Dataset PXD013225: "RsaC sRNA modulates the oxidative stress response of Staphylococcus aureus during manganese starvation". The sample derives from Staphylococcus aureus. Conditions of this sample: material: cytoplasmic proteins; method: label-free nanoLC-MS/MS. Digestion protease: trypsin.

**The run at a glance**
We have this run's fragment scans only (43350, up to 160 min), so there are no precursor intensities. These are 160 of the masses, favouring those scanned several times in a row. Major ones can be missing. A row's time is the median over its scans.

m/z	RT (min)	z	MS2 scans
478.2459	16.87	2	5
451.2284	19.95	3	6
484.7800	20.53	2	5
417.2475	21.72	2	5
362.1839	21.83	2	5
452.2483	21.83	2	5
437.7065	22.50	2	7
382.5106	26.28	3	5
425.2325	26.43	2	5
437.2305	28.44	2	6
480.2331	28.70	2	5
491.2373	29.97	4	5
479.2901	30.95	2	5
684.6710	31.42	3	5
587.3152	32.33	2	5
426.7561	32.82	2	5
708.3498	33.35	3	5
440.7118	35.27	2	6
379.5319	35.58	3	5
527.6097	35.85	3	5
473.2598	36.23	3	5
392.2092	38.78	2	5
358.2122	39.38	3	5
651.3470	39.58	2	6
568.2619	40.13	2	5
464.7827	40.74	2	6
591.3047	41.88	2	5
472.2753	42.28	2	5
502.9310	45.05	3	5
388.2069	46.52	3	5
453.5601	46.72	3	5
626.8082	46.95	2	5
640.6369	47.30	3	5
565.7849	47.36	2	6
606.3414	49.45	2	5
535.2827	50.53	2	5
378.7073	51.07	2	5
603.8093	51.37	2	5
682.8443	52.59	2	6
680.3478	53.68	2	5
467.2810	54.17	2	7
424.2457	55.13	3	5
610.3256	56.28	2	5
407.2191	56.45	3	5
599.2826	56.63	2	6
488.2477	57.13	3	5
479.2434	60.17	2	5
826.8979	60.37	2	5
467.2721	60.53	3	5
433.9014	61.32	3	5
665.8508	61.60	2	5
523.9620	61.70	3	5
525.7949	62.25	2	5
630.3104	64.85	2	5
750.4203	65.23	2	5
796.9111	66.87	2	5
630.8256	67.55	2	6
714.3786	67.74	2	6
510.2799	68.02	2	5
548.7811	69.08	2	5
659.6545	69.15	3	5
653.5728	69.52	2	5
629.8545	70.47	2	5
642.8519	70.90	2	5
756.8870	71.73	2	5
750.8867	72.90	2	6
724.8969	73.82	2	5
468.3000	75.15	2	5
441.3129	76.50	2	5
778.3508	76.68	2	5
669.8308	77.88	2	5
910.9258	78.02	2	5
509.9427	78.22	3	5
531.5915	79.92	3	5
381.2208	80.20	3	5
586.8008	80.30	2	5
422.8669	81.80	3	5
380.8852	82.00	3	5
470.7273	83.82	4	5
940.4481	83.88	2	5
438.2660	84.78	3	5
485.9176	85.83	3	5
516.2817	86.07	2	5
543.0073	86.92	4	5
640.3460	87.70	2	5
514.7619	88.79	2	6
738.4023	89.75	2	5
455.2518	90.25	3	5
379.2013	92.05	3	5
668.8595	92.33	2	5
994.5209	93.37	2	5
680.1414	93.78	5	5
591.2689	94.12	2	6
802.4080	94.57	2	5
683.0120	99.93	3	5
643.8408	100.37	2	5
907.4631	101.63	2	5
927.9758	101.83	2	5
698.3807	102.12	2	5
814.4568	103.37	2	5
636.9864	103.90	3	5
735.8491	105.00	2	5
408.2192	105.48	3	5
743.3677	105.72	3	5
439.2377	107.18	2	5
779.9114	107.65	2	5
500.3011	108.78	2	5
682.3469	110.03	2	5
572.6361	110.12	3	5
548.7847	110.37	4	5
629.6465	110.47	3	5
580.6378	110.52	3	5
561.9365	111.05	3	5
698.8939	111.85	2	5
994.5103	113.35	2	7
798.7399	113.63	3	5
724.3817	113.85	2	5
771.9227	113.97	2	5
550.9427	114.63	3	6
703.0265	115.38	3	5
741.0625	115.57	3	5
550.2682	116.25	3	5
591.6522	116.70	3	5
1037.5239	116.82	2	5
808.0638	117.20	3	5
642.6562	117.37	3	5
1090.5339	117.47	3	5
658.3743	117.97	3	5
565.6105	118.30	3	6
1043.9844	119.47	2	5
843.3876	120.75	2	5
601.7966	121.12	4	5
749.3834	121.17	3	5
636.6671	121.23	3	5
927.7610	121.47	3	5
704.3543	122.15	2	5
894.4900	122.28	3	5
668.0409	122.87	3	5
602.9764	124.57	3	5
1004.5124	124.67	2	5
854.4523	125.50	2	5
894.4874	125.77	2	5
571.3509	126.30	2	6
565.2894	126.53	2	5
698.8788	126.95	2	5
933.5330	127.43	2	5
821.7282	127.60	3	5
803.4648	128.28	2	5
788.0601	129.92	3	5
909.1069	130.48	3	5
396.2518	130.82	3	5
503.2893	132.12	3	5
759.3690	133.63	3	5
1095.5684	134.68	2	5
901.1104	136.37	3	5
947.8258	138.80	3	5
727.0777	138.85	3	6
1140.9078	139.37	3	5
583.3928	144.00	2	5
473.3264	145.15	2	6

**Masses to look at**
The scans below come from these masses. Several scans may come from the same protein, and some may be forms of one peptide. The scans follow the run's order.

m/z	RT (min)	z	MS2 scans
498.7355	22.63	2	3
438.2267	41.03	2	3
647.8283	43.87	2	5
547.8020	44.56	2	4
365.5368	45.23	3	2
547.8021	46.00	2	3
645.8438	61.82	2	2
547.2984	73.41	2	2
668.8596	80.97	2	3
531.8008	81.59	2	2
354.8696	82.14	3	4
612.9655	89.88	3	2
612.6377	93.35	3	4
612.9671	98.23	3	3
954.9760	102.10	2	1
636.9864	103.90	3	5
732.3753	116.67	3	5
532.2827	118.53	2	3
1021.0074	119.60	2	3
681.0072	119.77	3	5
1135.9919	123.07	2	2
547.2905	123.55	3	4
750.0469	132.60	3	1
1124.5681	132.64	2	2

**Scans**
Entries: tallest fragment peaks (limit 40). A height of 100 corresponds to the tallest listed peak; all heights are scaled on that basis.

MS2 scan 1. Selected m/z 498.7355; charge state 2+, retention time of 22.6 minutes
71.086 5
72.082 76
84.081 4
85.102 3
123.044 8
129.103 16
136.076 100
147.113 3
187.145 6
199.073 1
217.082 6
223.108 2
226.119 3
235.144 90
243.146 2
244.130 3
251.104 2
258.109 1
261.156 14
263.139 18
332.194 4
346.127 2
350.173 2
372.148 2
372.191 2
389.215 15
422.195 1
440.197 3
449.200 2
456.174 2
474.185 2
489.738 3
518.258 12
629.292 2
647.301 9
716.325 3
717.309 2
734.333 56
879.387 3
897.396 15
ID: VYSEEGANK - confident
Fragment annotation:
mz,ion
72.082,imm(V)
84.081,imm(K-NH3)
129.103,y1-H2O
136.076,imm(Y)
147.113,y1
199.073,int(SE-H2O)
217.082,int(SE)
223.108,int(YS-CO)
235.144,a2
243.146,y2-H2O
244.130,y2-NH3
251.104,int(YS)
258.109,int(EGA)
261.156,y2
263.139,b2
332.194,y3
346.127,int(SEE)
350.173,b3
372.191,y4-NH3
389.215,y4
440.197,y8-H2O^2
449.200,y8^2
518.258,y5
629.292,y6-H2O
647.301,y6
716.325,y7-H2O
717.309,y7-NH3
734.333,y7
879.387,y8-H2O
897.396,y8

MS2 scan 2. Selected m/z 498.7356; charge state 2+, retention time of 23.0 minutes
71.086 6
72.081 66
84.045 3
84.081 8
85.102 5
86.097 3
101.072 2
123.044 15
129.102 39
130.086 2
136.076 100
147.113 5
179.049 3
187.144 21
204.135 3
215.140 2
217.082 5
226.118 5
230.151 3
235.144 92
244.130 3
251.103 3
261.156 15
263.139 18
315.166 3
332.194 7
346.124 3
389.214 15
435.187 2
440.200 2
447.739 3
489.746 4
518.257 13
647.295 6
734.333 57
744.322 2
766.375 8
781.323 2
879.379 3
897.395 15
The same precursor as scan 1 and at about the same time. The peaks in common include scan 1's y1, y2, y3, y4, y5, y6, y7 and y8.
ID: VYSEEGANK - confident
Fragment annotation:
mz,ion
72.081,imm(V)
84.045,imm(E-H2O)
84.081,imm(K-NH3)
129.102,y1-H2O
130.086,y1-NH3
136.076,imm(Y)
147.113,y1
217.082,int(SE)
235.144,a2
244.130,y2-NH3
251.103,int(YS)
261.156,y2
263.139,b2
315.166,y3-NH3
332.194,y3
346.124,int(SEE)
389.214,y4
440.200,y8-H2O^2
518.257,y5
647.295,y6
734.333,y7
879.379,y8-H2O
897.395,y8

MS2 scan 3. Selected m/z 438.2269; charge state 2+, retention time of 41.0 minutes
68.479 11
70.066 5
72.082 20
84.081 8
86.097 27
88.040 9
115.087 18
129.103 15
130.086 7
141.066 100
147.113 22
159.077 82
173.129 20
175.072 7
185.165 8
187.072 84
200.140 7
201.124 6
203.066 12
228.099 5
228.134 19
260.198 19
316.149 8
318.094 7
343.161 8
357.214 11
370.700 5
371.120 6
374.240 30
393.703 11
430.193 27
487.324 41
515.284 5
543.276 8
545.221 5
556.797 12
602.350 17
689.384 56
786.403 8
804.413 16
ID: ADSDINIK - confident
Fragment annotation:
mz,ion
84.081,imm(K-NH3)
86.097,imm(L/I)
88.040,imm(D)
129.103,y1-H2O
130.086,y1-NH3
147.113,y1
159.077,a2
175.072,int(DS-CO)
187.072,b2
200.140,int(IN-CO)
203.066,int(DS)
228.134,int(IN)
260.198,y2
316.149,int(SDI)
318.094,int(DSD)
343.161,int(DIN)
357.214,y3-NH3
371.120,b4-H2O
374.240,y3
393.703,y7-H2O^2
430.193,int(SDIN)
487.324,y4
602.350,y5
689.384,y6
786.403,y7-H2O
804.413,y7

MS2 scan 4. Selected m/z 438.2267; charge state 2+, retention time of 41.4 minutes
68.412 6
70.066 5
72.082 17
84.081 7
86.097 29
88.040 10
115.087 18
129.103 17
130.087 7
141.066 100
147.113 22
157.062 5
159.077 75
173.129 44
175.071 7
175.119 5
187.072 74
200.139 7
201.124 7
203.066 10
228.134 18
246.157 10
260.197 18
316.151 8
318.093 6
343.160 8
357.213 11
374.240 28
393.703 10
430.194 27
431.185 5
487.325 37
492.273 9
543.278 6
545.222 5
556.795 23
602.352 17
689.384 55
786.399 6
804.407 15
Same precursor as scan 3 and at about the same time. Recurring here: scan 3's b2, y1, y2, y3, y4, y5, y6 and y7.
ID: ADSDINIK - confident
Fragment annotation:
mz,ion
84.081,imm(K-NH3)
86.097,imm(L/I)
88.040,imm(D)
129.103,y1-H2O
130.087,y1-NH3
147.113,y1
159.077,a2
175.071,int(DS-CO)
187.072,b2
200.139,int(IN-CO)
203.066,int(DS)
228.134,int(IN)
260.197,y2
316.151,int(SDI)
318.093,int(DSD)
343.160,int(DIN)
357.213,y3-NH3
374.240,y3
393.703,y7-H2O^2
430.194,int(SDIN)
487.325,y4
602.352,y5
689.384,y6
786.399,y7-H2O
804.407,y7

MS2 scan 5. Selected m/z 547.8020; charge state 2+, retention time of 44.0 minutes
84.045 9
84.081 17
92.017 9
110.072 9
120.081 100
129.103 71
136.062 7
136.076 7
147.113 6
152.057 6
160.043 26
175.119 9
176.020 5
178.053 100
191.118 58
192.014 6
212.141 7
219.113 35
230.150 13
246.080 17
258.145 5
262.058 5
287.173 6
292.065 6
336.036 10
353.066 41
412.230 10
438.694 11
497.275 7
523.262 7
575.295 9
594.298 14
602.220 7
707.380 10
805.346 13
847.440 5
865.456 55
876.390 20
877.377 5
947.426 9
ID: TKGTIAGQYR - confident
Fragment annotation:
mz,ion
84.045,imm(Q-NH3)
84.081,imm(K-NH3)
136.076,imm(Y)
175.119,y1
212.141,b2-H2O
230.150,b2
287.173,b3
497.275,y9^2
523.262,y4
594.298,y5
707.380,y6
847.440,y8-H2O
865.456,y8
Probable second peptide in the scan: FAADDYHQK (2+, m/z 547.75): y1 147.113, b2 219.113, y3 412.230, y4 575.295, y6 805.346, y7 876.390, y8 947.426

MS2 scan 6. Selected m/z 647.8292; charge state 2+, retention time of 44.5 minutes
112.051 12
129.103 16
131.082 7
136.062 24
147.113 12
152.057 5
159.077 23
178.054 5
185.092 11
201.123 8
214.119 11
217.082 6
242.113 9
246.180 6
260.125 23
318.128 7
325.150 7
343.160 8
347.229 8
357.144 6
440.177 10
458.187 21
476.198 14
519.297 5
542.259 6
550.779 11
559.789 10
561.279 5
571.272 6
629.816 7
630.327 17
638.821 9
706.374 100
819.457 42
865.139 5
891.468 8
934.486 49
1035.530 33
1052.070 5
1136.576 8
ID: TGTTDIGSNTTVK - confident
Fragment annotation:
mz,ion
129.103,y1-H2O
131.082,a2
147.113,y1
159.077,b2
201.123,int(TV)
217.082,int(TD)
242.113,b3-H2O
246.180,y2
260.125,b3
318.128,int(TTD)
343.160,b4-H2O
347.229,y3
458.187,b5-H2O
476.198,b5
559.789,y11-H2O^2
571.272,b6-H2O
638.821,precursor-H2O^2
706.374,y7
819.457,y8
934.486,y9
1035.530,y10
1136.576,y11

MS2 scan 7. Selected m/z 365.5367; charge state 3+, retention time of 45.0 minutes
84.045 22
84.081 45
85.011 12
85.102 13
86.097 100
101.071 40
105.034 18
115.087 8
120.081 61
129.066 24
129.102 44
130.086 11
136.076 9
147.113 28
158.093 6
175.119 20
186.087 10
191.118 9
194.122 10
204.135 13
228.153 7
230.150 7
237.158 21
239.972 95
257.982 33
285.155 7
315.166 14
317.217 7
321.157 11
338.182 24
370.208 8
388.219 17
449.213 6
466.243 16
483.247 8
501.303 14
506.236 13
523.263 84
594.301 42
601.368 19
Same neutral mass as scan 5, in a different charge state. The peaks in common include scan 5's b2, y1, y4 and y5.
ID: TKGTIAGQYR - confident
Fragment annotation:
mz,ion
84.045,imm(Q-NH3)
84.081,imm(K-NH3)
86.097,imm(L/I)
101.071,imm(Q)
136.076,imm(Y)
158.093,y1-NH3
175.119,y1
230.150,b2
321.157,y2-NH3
338.182,y2
370.208,b4-H2O
388.219,b4
449.213,y3-NH3
466.243,y3
501.303,b5
506.236,y4-NH3
523.263,y4
594.301,y5

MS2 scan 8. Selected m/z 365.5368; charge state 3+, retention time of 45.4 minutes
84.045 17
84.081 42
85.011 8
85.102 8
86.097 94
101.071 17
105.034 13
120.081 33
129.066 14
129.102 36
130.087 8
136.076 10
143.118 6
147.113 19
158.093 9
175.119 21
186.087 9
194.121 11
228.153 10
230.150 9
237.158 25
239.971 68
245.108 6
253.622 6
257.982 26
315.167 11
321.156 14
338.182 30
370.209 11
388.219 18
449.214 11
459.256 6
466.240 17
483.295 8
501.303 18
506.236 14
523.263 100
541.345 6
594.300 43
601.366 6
The same precursor as scan 7 and at about the same time. Shared peaks include that scan's b2, b4, b5, y1, y2, y3, y4 and y5.
ID: TKGTIAGQYR - confident
Fragment annotation:
mz,ion
84.045,imm(Q-NH3)
84.081,imm(K-NH3)
86.097,imm(L/I)
101.071,imm(Q)
129.066,int(AG)
136.076,imm(Y)
158.093,y1-NH3
175.119,y1
186.087,int(GQ)
230.150,b2
253.622,y4-NH3^2
321.156,y2-NH3
338.182,y2
370.209,b4-H2O
388.219,b4
449.214,y3-NH3
466.240,y3
483.295,b5-H2O
501.303,b5
506.236,y4-NH3
523.263,y4
594.300,y5

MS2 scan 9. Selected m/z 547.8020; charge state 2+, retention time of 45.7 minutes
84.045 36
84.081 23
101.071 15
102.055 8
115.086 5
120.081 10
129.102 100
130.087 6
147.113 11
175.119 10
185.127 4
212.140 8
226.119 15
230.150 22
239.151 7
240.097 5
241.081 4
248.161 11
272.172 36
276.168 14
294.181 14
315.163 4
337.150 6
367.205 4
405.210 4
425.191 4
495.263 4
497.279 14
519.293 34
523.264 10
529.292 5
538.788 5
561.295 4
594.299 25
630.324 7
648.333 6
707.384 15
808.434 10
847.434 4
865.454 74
Same precursor as scan 5, but 2 min later. The peaks in common include scan 5's b2, y1, y4, y5, y6, y8 and y9^2.
ID: TKGTIAGQYR - confident
Fragment annotation:
mz,ion
84.045,imm(Q-NH3)
84.081,imm(K-NH3)
101.071,imm(Q)
175.119,y1
212.140,b2-H2O
230.150,b2
497.279,y9^2
523.264,y4
594.299,y5
707.384,y6
808.434,y7
865.454,y8

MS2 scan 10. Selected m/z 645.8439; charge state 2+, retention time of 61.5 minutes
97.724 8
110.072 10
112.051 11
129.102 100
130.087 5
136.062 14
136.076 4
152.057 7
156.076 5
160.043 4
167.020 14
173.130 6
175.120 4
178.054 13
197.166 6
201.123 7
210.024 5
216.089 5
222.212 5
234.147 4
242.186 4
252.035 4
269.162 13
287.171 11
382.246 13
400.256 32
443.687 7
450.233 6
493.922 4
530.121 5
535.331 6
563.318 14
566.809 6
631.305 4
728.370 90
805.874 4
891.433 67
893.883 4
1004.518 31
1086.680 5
ID: GTKIYPGENVGR - confident
Fragment annotation:
mz,ion
136.076,imm(Y)
175.120,y1
242.186,int(KI)
269.162,b3-H2O
287.171,b3
382.246,b4-H2O
400.256,b4
563.318,b5
566.809,y10^2
728.370,y7
891.433,y8
1004.518,y9

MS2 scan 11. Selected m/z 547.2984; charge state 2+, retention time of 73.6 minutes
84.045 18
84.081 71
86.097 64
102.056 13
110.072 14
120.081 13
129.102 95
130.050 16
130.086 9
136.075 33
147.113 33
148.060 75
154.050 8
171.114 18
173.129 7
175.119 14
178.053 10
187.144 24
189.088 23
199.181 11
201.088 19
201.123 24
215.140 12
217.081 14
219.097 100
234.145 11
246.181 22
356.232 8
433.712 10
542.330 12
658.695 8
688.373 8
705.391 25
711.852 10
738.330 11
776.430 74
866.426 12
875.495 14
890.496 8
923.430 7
ID: KQVSVYAVAE - confident
Fragment annotation:
mz,ion
84.045,imm(E-H2O)
84.081,imm(K-NH3)
102.056,imm(E)
130.050,y1-H2O
136.075,imm(Y)
148.060,y1
201.088,y2-H2O
219.097,y2
356.232,b3
542.330,b5
688.373,b6-NH3
705.391,b6
776.430,b7
875.495,b8

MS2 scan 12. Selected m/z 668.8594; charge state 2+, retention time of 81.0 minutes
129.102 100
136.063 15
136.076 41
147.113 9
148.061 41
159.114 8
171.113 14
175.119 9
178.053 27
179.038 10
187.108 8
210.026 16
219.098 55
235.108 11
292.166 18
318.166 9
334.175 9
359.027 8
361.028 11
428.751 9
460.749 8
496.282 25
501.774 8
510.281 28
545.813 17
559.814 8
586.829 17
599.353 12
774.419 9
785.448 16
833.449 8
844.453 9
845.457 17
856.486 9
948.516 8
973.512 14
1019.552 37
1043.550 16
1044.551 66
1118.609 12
Relative to scan 11, this peptide measures about 243.12 Da heavier. Shared peaks include that scan's y1 and y2. Shifted by that mass: scan 11's b3 to 599.353 (b5 here), b5 to 785.448 (b7 here), b6 to 948.516 (b8 here), b7 to 1019.552 (b9 here).
ID: DKKQVSVYAVAE - confident
Fragment annotation:
mz,ion
136.076,imm(Y)
148.061,y1
219.098,y2
318.166,y3
334.175,int(VYA)
510.281,b9^2
559.814,b10^2
599.353,b5
785.448,b7
948.516,b8
1019.552,b9

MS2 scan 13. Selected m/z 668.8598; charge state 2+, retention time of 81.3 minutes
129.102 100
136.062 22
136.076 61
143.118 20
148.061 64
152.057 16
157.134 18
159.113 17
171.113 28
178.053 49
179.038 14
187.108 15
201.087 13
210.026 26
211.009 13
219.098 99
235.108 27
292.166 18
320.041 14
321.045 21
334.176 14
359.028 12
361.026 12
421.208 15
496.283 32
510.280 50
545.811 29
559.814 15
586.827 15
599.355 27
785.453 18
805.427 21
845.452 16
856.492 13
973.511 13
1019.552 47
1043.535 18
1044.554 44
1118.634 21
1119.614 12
The same precursor as scan 12 and at about the same time. The peaks in common include that scan's b5, b7, b9, b9^2, b10^2, y1 and y2.
ID: DKKQVSVYAVAE - probable
Fragment annotation:
mz,ion
136.076,imm(Y)
148.061,y1
201.087,y2-H2O
219.098,y2
334.176,int(VYA)
421.208,int(SVYA)
510.280,b9^2
559.814,b10^2
599.355,b5
785.453,b7
1019.552,b9

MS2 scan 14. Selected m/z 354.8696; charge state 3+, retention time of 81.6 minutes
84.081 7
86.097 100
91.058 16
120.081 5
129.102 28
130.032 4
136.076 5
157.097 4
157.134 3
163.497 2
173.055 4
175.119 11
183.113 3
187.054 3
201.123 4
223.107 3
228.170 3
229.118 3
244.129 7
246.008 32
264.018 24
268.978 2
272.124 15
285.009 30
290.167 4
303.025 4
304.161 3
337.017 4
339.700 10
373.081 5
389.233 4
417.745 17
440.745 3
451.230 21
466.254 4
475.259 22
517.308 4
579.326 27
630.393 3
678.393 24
ID: IDGVVKFER - confident
Fragment annotation:
mz,ion
84.081,imm(K-NH3)
86.097,imm(L/I)
120.081,imm(F)
129.102,int(GV-CO)
157.097,int(GV)
173.055,int(DG)
175.119,y1
201.123,a2
228.170,int(VK)
229.118,b2
272.124,int(DGV)
290.167,y4^2
304.161,y2
339.700,y5^2
389.233,y6^2
417.745,y7^2
451.230,y3
466.254,y8-H2O^2
475.259,y8^2
579.326,y4
678.393,y5

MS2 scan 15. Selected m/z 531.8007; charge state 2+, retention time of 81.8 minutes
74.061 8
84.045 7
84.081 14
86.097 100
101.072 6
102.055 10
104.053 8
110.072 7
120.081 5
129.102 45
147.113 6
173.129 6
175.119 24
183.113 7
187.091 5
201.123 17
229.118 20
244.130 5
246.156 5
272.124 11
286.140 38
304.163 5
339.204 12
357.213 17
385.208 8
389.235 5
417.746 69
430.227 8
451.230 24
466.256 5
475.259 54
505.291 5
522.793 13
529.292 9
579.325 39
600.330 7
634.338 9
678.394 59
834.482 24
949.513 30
The same neutral mass as scan 14, at another charge and at about the same time. Shared peaks include scan 14's y1, y2, y3, y4, y5, y6^2, y7^2 and y8^2.
ID: IDGVVKFER - confident
Fragment annotation:
mz,ion
84.045,imm(E-H2O)
84.081,imm(K-NH3)
86.097,imm(L/I)
102.055,imm(E)
120.081,imm(F)
175.119,y1
201.123,a2
229.118,b2
272.124,int(DGV)
286.140,b3
304.163,y2
357.213,a4
385.208,b4
389.235,y6^2
417.746,y7^2
451.230,y3
466.256,y8-H2O^2
475.259,y8^2
522.793,precursor-H2O^2
579.325,y4
678.394,y5
834.482,y7
949.513,y8

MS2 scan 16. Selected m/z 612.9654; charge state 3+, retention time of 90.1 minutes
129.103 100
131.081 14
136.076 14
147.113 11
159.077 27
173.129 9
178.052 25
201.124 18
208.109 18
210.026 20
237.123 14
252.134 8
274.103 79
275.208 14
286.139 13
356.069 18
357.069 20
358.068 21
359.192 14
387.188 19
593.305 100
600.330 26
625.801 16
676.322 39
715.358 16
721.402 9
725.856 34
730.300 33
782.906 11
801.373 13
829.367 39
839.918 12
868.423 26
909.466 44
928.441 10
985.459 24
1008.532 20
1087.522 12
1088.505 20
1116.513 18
ID: TGDLVTYDKEN[Deamidated]GMHKK - confident
Fragment annotation:
mz,ion
129.103,y1-H2O
131.081,a2
136.076,imm(Y)
147.113,y1
159.077,b2
274.103,b3
275.208,y2
286.139,int(GDL)
359.192,a4
387.188,b4
600.330,y5
625.801,y10^2
676.322,y11^2
715.358,y6
725.856,y12^2
839.918,y14^2
868.423,y15^2
1087.522,y9

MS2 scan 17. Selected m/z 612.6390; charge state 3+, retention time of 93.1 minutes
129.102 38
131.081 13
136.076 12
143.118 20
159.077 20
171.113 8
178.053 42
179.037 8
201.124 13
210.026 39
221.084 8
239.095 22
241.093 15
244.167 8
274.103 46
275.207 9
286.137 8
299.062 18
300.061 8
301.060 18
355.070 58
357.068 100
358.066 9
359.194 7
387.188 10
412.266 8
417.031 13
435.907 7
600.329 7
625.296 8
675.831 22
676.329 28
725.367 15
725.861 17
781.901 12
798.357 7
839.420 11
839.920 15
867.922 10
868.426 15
Compared with scan 16, the neutral mass is about 0.98 Da lighter. Shared peaks include that scan's b2, b3, b4, y2 and y5. Moved by the same mass, divided by the ion's charge: scan 16's y10^2 to 625.296, y11^2 to 675.831, y12^2 to 725.367, y14^2 to 839.420, y15^2 to 867.922.
ID: TGDLVTYDKENGMHKK - confident
Fragment annotation:
mz,ion
129.102,y1-H2O
131.081,a2
136.076,imm(Y)
159.077,b2
274.103,b3
275.207,y2
286.137,int(GDL)
359.194,a4
387.188,b4
412.266,y3
600.329,y5
625.296,y10^2
675.831,y11^2
676.329,y11^2 isotope
725.367,y12^2
781.901,y13^2
839.420,y14^2
839.920,y14^2 isotope
867.922,y15^2
868.426,y15^2 isotope

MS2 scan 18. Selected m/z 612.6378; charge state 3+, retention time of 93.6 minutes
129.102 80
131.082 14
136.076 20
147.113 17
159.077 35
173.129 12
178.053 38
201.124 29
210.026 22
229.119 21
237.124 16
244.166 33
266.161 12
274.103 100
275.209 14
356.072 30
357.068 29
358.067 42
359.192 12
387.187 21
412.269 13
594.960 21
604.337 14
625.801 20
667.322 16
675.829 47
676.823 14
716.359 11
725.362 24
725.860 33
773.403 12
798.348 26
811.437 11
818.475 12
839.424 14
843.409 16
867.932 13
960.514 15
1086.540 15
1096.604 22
The same precursor as scan 17. Recurring here: that scan's b3, b4, y2, y3, y11^2, y12^2, y14^2 and y15^2.
ID: TGDLVTYDKENGMHKK - confident
Fragment annotation:
mz,ion
129.102,y1-H2O
131.082,a2
136.076,imm(Y)
147.113,y1
159.077,b2
173.129,int(VT-CO)
201.124,int(VT)
229.119,int(DL)
266.161,int(HK)
274.103,b3
275.209,y2
359.192,a4
387.187,b4
412.269,y3
667.322,y11-NH3^2
675.829,y11^2
716.359,y12-H2O^2
725.362,y12^2
725.860,y12^2 isotope
839.424,y14^2
843.409,y7
867.932,y15^2
1086.540,y9

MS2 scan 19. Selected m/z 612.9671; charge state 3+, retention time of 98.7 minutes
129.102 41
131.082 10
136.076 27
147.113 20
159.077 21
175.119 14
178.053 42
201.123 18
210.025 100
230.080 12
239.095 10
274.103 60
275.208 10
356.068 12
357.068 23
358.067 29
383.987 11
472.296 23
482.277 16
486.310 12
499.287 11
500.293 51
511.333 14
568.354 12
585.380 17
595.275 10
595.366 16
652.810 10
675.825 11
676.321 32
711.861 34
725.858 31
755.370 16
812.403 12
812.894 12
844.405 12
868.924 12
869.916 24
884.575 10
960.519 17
Same precursor as scan 16, but 9 min later. Recurring here: that scan's b2, b3, y1, y2, y11^2 and y12^2.
ID: TGDLVTYDKEN[Deamidated]GMHKK - likely
Fragment annotation:
mz,ion
129.102,y1-H2O
131.082,a2
136.076,imm(Y)
147.113,y1
159.077,b2
274.103,b3
275.208,y2
676.321,y11^2
725.858,y12^2
844.405,y7

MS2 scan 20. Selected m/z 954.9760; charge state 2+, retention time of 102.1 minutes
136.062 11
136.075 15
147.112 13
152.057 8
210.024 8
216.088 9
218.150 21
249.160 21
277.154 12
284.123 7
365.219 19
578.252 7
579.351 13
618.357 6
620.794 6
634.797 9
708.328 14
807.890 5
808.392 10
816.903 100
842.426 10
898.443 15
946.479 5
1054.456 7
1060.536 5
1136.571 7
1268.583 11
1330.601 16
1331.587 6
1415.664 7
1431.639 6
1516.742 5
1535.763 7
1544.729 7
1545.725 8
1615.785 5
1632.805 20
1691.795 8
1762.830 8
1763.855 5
ID: IYPGENVGRGGDDTLFAK - confident
Fragment annotation:
mz,ion
136.075,imm(Y)
147.112,y1
218.150,y2
249.160,a2
277.154,b2
284.123,int(PGE)
365.219,y3
579.351,y5
807.890,y16-H2O^2
808.392,y16-NH3^2
816.903,y16^2
898.443,y17^2
946.479,precursor-NH3^2
1136.571,y11
1330.601,b13
1431.639,b14
1516.742,a15
1535.763,y15
1544.729,b15
1545.725,b15 isotope
1615.785,y16-NH3
1632.805,y16
1691.795,b16
1762.830,b17

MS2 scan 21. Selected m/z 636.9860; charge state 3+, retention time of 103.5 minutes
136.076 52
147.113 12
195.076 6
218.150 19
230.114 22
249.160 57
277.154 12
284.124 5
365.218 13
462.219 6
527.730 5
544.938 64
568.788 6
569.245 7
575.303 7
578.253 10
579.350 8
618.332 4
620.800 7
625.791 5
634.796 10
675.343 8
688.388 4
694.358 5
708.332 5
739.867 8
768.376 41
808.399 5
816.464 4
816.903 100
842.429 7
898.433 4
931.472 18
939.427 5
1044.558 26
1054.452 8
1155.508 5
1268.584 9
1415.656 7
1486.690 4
Same neutral mass as scan 20, at another charge. Recurring here: scan 20's b2, y1, y2, y3, y5, y16^2 and y17^2.
ID: IYPGENVGRGGDDTLFAK - confident
Fragment annotation:
mz,ion
136.076,imm(Y)
147.113,y1
218.150,y2
249.160,a2
277.154,b2
284.124,int(PGE)
365.218,y3
544.938,y16^3
568.788,y11^2
579.350,y5
675.343,y13^2
739.867,y14^2
768.376,y15^2
816.903,y16^2
898.433,y17^2

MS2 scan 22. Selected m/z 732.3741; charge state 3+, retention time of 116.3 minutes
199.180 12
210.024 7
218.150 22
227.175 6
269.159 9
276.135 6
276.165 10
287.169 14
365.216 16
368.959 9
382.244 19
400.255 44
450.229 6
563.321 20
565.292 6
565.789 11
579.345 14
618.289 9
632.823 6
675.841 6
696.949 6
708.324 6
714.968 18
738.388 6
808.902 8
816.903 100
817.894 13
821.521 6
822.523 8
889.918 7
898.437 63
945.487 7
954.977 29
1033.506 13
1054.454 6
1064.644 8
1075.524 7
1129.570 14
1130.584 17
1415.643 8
Relative to scan 20, the neutral mass is about 286.16 Da heavier. Shared peaks include scan 20's y2, y3, y5, y16^2 and y17^2. Moved by the same mass: scan 20's b2 to 563.321 (b5 here).
ID: GTKIYPGENVGRGGDDTLFAK - probable
Fragment annotation:
mz,ion
218.150,y2
269.159,b3-H2O
287.169,b3
365.216,y3
382.244,b4-H2O
400.255,b4
563.321,b5
579.345,y5
816.903,y16^2
889.918,y17-NH3^2
898.437,y17^2
954.977,y18^2

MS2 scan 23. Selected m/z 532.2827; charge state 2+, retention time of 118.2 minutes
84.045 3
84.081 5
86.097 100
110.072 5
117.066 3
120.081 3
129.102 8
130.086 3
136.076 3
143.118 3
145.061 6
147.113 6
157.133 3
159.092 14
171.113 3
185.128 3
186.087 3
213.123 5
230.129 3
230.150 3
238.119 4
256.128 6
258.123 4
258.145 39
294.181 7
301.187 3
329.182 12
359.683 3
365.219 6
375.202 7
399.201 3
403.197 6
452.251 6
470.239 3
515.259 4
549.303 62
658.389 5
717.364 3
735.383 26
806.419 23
ID: SGLAWPSAFK - confident
Fragment annotation:
mz,ion
84.081,imm(K-NH3)
86.097,imm(L/I)
117.066,a2
120.081,imm(F)
129.102,y1-H2O
130.086,y1-NH3
143.118,int(GL-CO)
145.061,b2
147.113,y1
157.133,int(LA-CO)
159.092,imm(W)
171.113,int(GL)
185.128,int(LA)
230.129,int(AW-CO)
230.150,a3
238.119,int(PSA-H2O)
256.128,int(PSA)
258.123,int(AW)
258.145,b3
294.181,y2
301.187,a4
329.182,b4
359.683,y6-NH3^2
365.219,y3
403.197,int(PSAF)
452.251,y4
515.259,b5
549.303,y5
735.383,y6
806.419,y7

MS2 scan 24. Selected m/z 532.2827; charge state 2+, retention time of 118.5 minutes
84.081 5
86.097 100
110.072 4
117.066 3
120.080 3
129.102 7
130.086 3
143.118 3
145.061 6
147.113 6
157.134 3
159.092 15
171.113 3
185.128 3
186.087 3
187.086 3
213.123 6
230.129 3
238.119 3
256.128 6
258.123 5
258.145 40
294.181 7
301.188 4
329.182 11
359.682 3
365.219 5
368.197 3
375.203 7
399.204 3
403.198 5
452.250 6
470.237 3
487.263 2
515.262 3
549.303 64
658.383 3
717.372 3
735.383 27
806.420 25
Same precursor as scan 23 and at about the same time. Recurring here: scan 23's b5, y1, y2, y3, y4, y5, y6 and y7.
ID: SGLAWPSAFK - confident
Fragment annotation:
mz,ion
84.081,imm(K-NH3)
86.097,imm(L/I)
117.066,a2
120.080,imm(F)
129.102,y1-H2O
130.086,y1-NH3
143.118,int(GL-CO)
145.061,b2
147.113,y1
157.134,int(LA-CO)
159.092,imm(W)
171.113,int(GL)
185.128,int(LA)
230.129,int(AW-CO)
238.119,int(PSA-H2O)
256.128,int(PSA)
258.123,int(AW)
258.145,b3
294.181,y2
301.188,a4
329.182,b4
359.682,y6-NH3^2
365.219,y3
368.197,y6^2
403.198,int(PSAF)
452.250,y4
487.263,a5
515.262,b5
549.303,y5
717.372,y6-H2O
735.383,y6
806.420,y7

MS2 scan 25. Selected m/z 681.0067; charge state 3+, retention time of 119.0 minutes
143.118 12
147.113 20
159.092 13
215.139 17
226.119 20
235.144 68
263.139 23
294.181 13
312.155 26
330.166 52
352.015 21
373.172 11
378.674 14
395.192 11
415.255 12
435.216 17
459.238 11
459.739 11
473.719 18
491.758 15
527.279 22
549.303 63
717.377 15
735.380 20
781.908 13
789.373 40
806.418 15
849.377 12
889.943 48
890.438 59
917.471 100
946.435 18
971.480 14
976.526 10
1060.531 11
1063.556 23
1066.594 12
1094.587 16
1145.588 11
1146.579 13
Against scan 23, this peptide measures about 977.45 Da heavier. Shared peaks include that scan's y1, y2, y5, y6 and y7.
ID: VYSEEGANKSGLAWPSAFK - confident
Fragment annotation:
mz,ion
147.113,y1
159.092,imm(W)
235.144,a2
263.139,b2
294.181,y2
549.303,y5
717.377,y14^2
735.380,y6
781.908,y15^2
806.418,y7
889.943,y17^2
890.438,y17^2 isotope
971.480,y18^2
976.526,y9
1063.556,y10

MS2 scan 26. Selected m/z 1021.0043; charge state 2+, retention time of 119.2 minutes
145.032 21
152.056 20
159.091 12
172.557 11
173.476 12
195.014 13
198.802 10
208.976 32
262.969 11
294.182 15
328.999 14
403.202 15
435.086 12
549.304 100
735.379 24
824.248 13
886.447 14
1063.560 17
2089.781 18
The same neutral mass as scan 25, at another charge and at about the same time. The peaks in common include that scan's y2, y5, y6 and y10.
ID: VYSEEGANKSGLAWPSAFK - possible
Fragment annotation:
mz,ion
159.091,imm(W)
294.182,y2
549.304,y5
735.379,y6
1063.560,y10

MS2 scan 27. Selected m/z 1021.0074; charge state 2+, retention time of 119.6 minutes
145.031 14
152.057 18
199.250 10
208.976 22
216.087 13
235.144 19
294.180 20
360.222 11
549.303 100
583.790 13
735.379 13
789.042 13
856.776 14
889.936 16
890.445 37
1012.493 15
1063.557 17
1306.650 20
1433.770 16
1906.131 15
Same neutral mass as scan 25, in a different charge state. The peaks in common include that scan's y2, y5, y6, y10 and y17^2.
ID: VYSEEGANKSGLAWPSAFK - probable
Fragment annotation:
mz,ion
235.144,a2
294.180,y2
549.303,y5
735.379,y6
889.936,y17^2
1012.493,precursor-NH3^2
1063.557,y10
1433.770,y14

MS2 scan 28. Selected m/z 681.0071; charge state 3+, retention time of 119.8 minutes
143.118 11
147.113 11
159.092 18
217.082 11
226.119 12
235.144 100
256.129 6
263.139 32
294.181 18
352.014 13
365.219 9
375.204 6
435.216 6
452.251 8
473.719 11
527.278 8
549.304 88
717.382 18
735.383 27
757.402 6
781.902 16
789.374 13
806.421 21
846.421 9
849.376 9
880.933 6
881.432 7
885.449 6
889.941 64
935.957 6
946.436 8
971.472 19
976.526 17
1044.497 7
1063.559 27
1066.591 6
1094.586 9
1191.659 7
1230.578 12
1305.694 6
The same neutral mass as scan 27, at another charge and at about the same time. Recurring here: scan 27's y2, y5, y6, y10 and y17^2.
ID: VYSEEGANKSGLAWPSAFK - confident
Fragment annotation:
mz,ion
147.113,y1
159.092,imm(W)
217.082,int(SE)
235.144,a2
256.129,int(PSA)
263.139,b2
294.181,y2
365.219,y3
452.251,y4
549.304,y5
717.382,y14^2
735.383,y6
781.902,y15^2
806.421,y7
846.421,y16^2
880.933,y17-H2O^2
881.432,y17-NH3^2
889.941,y17^2
971.472,y18^2
976.526,y9
1063.559,y10
1191.659,y11
1305.694,y12

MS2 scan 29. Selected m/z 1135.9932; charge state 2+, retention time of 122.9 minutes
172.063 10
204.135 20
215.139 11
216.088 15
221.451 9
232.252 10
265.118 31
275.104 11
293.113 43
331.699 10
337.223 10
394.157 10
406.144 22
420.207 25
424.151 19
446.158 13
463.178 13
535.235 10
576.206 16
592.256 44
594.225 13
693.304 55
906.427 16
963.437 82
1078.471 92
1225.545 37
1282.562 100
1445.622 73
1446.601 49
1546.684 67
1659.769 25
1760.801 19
ID: EYMSTLTYGFN[Deamidated]GNVTGDDTGK - confident
Fragment annotation:
mz,ion
204.135,y2
215.139,int(TL)
265.118,a2
275.104,b2-H2O
293.113,b2
406.144,b3-H2O
420.207,y4
424.151,b3
535.235,y5
592.256,y6
594.225,b5-H2O
693.304,y7
906.427,y9
963.437,y10
1078.471,y11
1225.545,y12
1282.562,y13
1445.622,y14
1546.684,y15
1659.769,y16
1760.801,y17

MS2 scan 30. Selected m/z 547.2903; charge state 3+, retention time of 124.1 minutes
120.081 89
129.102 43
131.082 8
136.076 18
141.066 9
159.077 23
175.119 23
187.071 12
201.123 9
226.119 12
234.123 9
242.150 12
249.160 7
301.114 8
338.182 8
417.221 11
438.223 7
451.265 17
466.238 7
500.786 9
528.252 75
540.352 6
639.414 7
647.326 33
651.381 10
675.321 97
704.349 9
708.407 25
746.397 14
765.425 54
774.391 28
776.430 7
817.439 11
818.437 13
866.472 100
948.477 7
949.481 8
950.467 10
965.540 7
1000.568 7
ID: RADGQFVTGGSILYR - confident
Fragment annotation:
mz,ion
120.081,imm(F)
131.082,int(TG-CO)
136.076,imm(Y)
141.066,int(TG-H2O)
159.077,int(TG)
175.119,y1
201.123,int(VT)
338.182,y2
438.223,b8^2
451.265,y3
528.252,b5
647.326,a6
651.381,y5
675.321,b6
708.407,y6
746.397,a7
765.425,y7
774.391,b7
866.472,y8
965.540,y9
Probable second peptide in the scan: GENFGALMITHYQR (3+, m/z 546.27): b2 187.071, b3 301.114, y3 466.238, y5 704.349, y7 948.477

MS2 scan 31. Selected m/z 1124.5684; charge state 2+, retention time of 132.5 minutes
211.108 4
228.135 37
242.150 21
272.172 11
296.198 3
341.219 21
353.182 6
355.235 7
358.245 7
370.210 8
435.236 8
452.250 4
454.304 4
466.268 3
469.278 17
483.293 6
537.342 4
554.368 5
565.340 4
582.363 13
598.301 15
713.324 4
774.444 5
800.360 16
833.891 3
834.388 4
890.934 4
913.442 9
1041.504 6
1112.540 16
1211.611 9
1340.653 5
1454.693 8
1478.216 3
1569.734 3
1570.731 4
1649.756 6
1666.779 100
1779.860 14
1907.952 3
ID: VQLQLPDNEVAQISDYYPR - confident
Fragment annotation:
mz,ion
211.108,b2-NH3
228.135,b2
242.150,int(QL)
272.172,y2
341.219,b3
355.235,int(LQL)
370.210,int(QLQ)
435.236,y3
452.250,b4-NH3
469.278,b4
483.293,int(QLQL)
554.368,a5
565.340,b5-NH3
582.363,b5
598.301,y4
713.324,y5
800.360,y6
833.891,y14^2
834.388,y14^2 isotope
913.442,y7
1041.504,y8
1112.540,y9
1211.611,y10
1340.653,y11
1454.693,y12
1569.734,y13
1570.731,y13 isotope
1649.756,y14-NH3
1666.779,y14
1779.860,y15

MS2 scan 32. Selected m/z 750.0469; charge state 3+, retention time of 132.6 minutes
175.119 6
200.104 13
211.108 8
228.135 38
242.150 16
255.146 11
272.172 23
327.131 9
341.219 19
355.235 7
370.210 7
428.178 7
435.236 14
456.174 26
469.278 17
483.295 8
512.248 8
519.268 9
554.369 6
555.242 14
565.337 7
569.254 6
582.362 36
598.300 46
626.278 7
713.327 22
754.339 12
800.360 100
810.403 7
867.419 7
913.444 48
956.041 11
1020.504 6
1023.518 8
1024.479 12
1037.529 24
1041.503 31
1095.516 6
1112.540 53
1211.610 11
Same neutral mass as scan 31, at another charge and at about the same time. Recurring here: scan 31's y3, y4, y5, y6, y7, y8, y9 and y10.
ID: VQLQLPDNEVAQISDYYPR - confident
Fragment annotation:
mz,ion
175.119,y1
200.104,int(AQ)
211.108,b2-NH3
228.135,b2
242.150,int(QL)
255.146,y2-NH3
272.172,y2
327.131,int(PDN)
341.219,b3
355.235,int(LQL)
370.210,int(QLQ)
435.236,y3
456.174,int(PDNE)
469.278,b4
483.295,int(QLQL)
512.248,y8-H2O^2
554.369,a5
555.242,int(PDNEV)
565.337,b5-NH3
582.362,b5
598.300,y4
626.278,int(PDNEVA)
713.327,y5
800.360,y6
913.444,y7
1020.504,b9-NH3
1024.479,y8-NH3
1037.529,b9
1041.503,y8
1095.516,y9-NH3
1112.540,y9
1211.610,y10

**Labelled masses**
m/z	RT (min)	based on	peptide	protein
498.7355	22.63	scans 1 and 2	VYSEEGANK	hly
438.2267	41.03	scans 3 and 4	ADSDINIK	hly
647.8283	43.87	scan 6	TGTTDIGSNTTVK	hly
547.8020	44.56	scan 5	TKGTIAGQYR	hly
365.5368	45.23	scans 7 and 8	TKGTIAGQYR	hly
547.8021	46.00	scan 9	TKGTIAGQYR	hly
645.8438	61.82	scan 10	GTKIYPGENVGR	rpmA
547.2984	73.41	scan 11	KQVSVYAVAE	rpmA
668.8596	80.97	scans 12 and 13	DKKQVSVYAVAE	rpmA
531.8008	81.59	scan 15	IDGVVKFER	rpmA
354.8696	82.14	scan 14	IDGVVKFER	rpmA
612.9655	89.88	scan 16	TGDLVTYDKEN[Deamidated]GMHKK	hly
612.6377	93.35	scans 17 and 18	TGDLVTYDKENGMHKK	hly
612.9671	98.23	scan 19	TGDLVTYDKEN[Deamidated]GMHKK (uncertain)	hly, if the peptide is right
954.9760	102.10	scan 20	IYPGENVGRGGDDTLFAK	rpmA
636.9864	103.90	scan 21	IYPGENVGRGGDDTLFAK	rpmA
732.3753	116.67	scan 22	GTKIYPGENVGRGGDDTLFAK	rpmA
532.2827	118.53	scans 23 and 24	SGLAWPSAFK	hly
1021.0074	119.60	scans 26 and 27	VYSEEGANKSGLAWPSAFK	hly
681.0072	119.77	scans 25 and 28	VYSEEGANKSGLAWPSAFK	hly
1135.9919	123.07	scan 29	EYMSTLTYGFN[Deamidated]GNVTGDDTGK	hly
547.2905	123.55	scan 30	RADGQFVTGGSILYR	rpmA
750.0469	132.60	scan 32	VQLQLPDNEVAQISDYYPR	hly
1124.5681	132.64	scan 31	VQLQLPDNEVAQISDYYPR	hly

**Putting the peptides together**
- Scans 1, 2, 3, 4, 5, 6, 7, 8, 9, 16, 17, 18, 23, 24, 25, 27, 28, 29, 31 and 32: 9 peptides of Alpha-hemolysin (hly, P09616). These scans cover residues 27-63, 83-130 and 137-157 of its 319 residues. Scans 19 and 26 may belong here too.
- Scans 10, 11, 12, 13, 14, 15, 20, 21, 22 and 30: 7 peptides of Large ribosomal subunit protein bL27 (rpmA, Q931Q3). These scans cover residues 33-47, 50-79 and 83-94 of its 94 residues.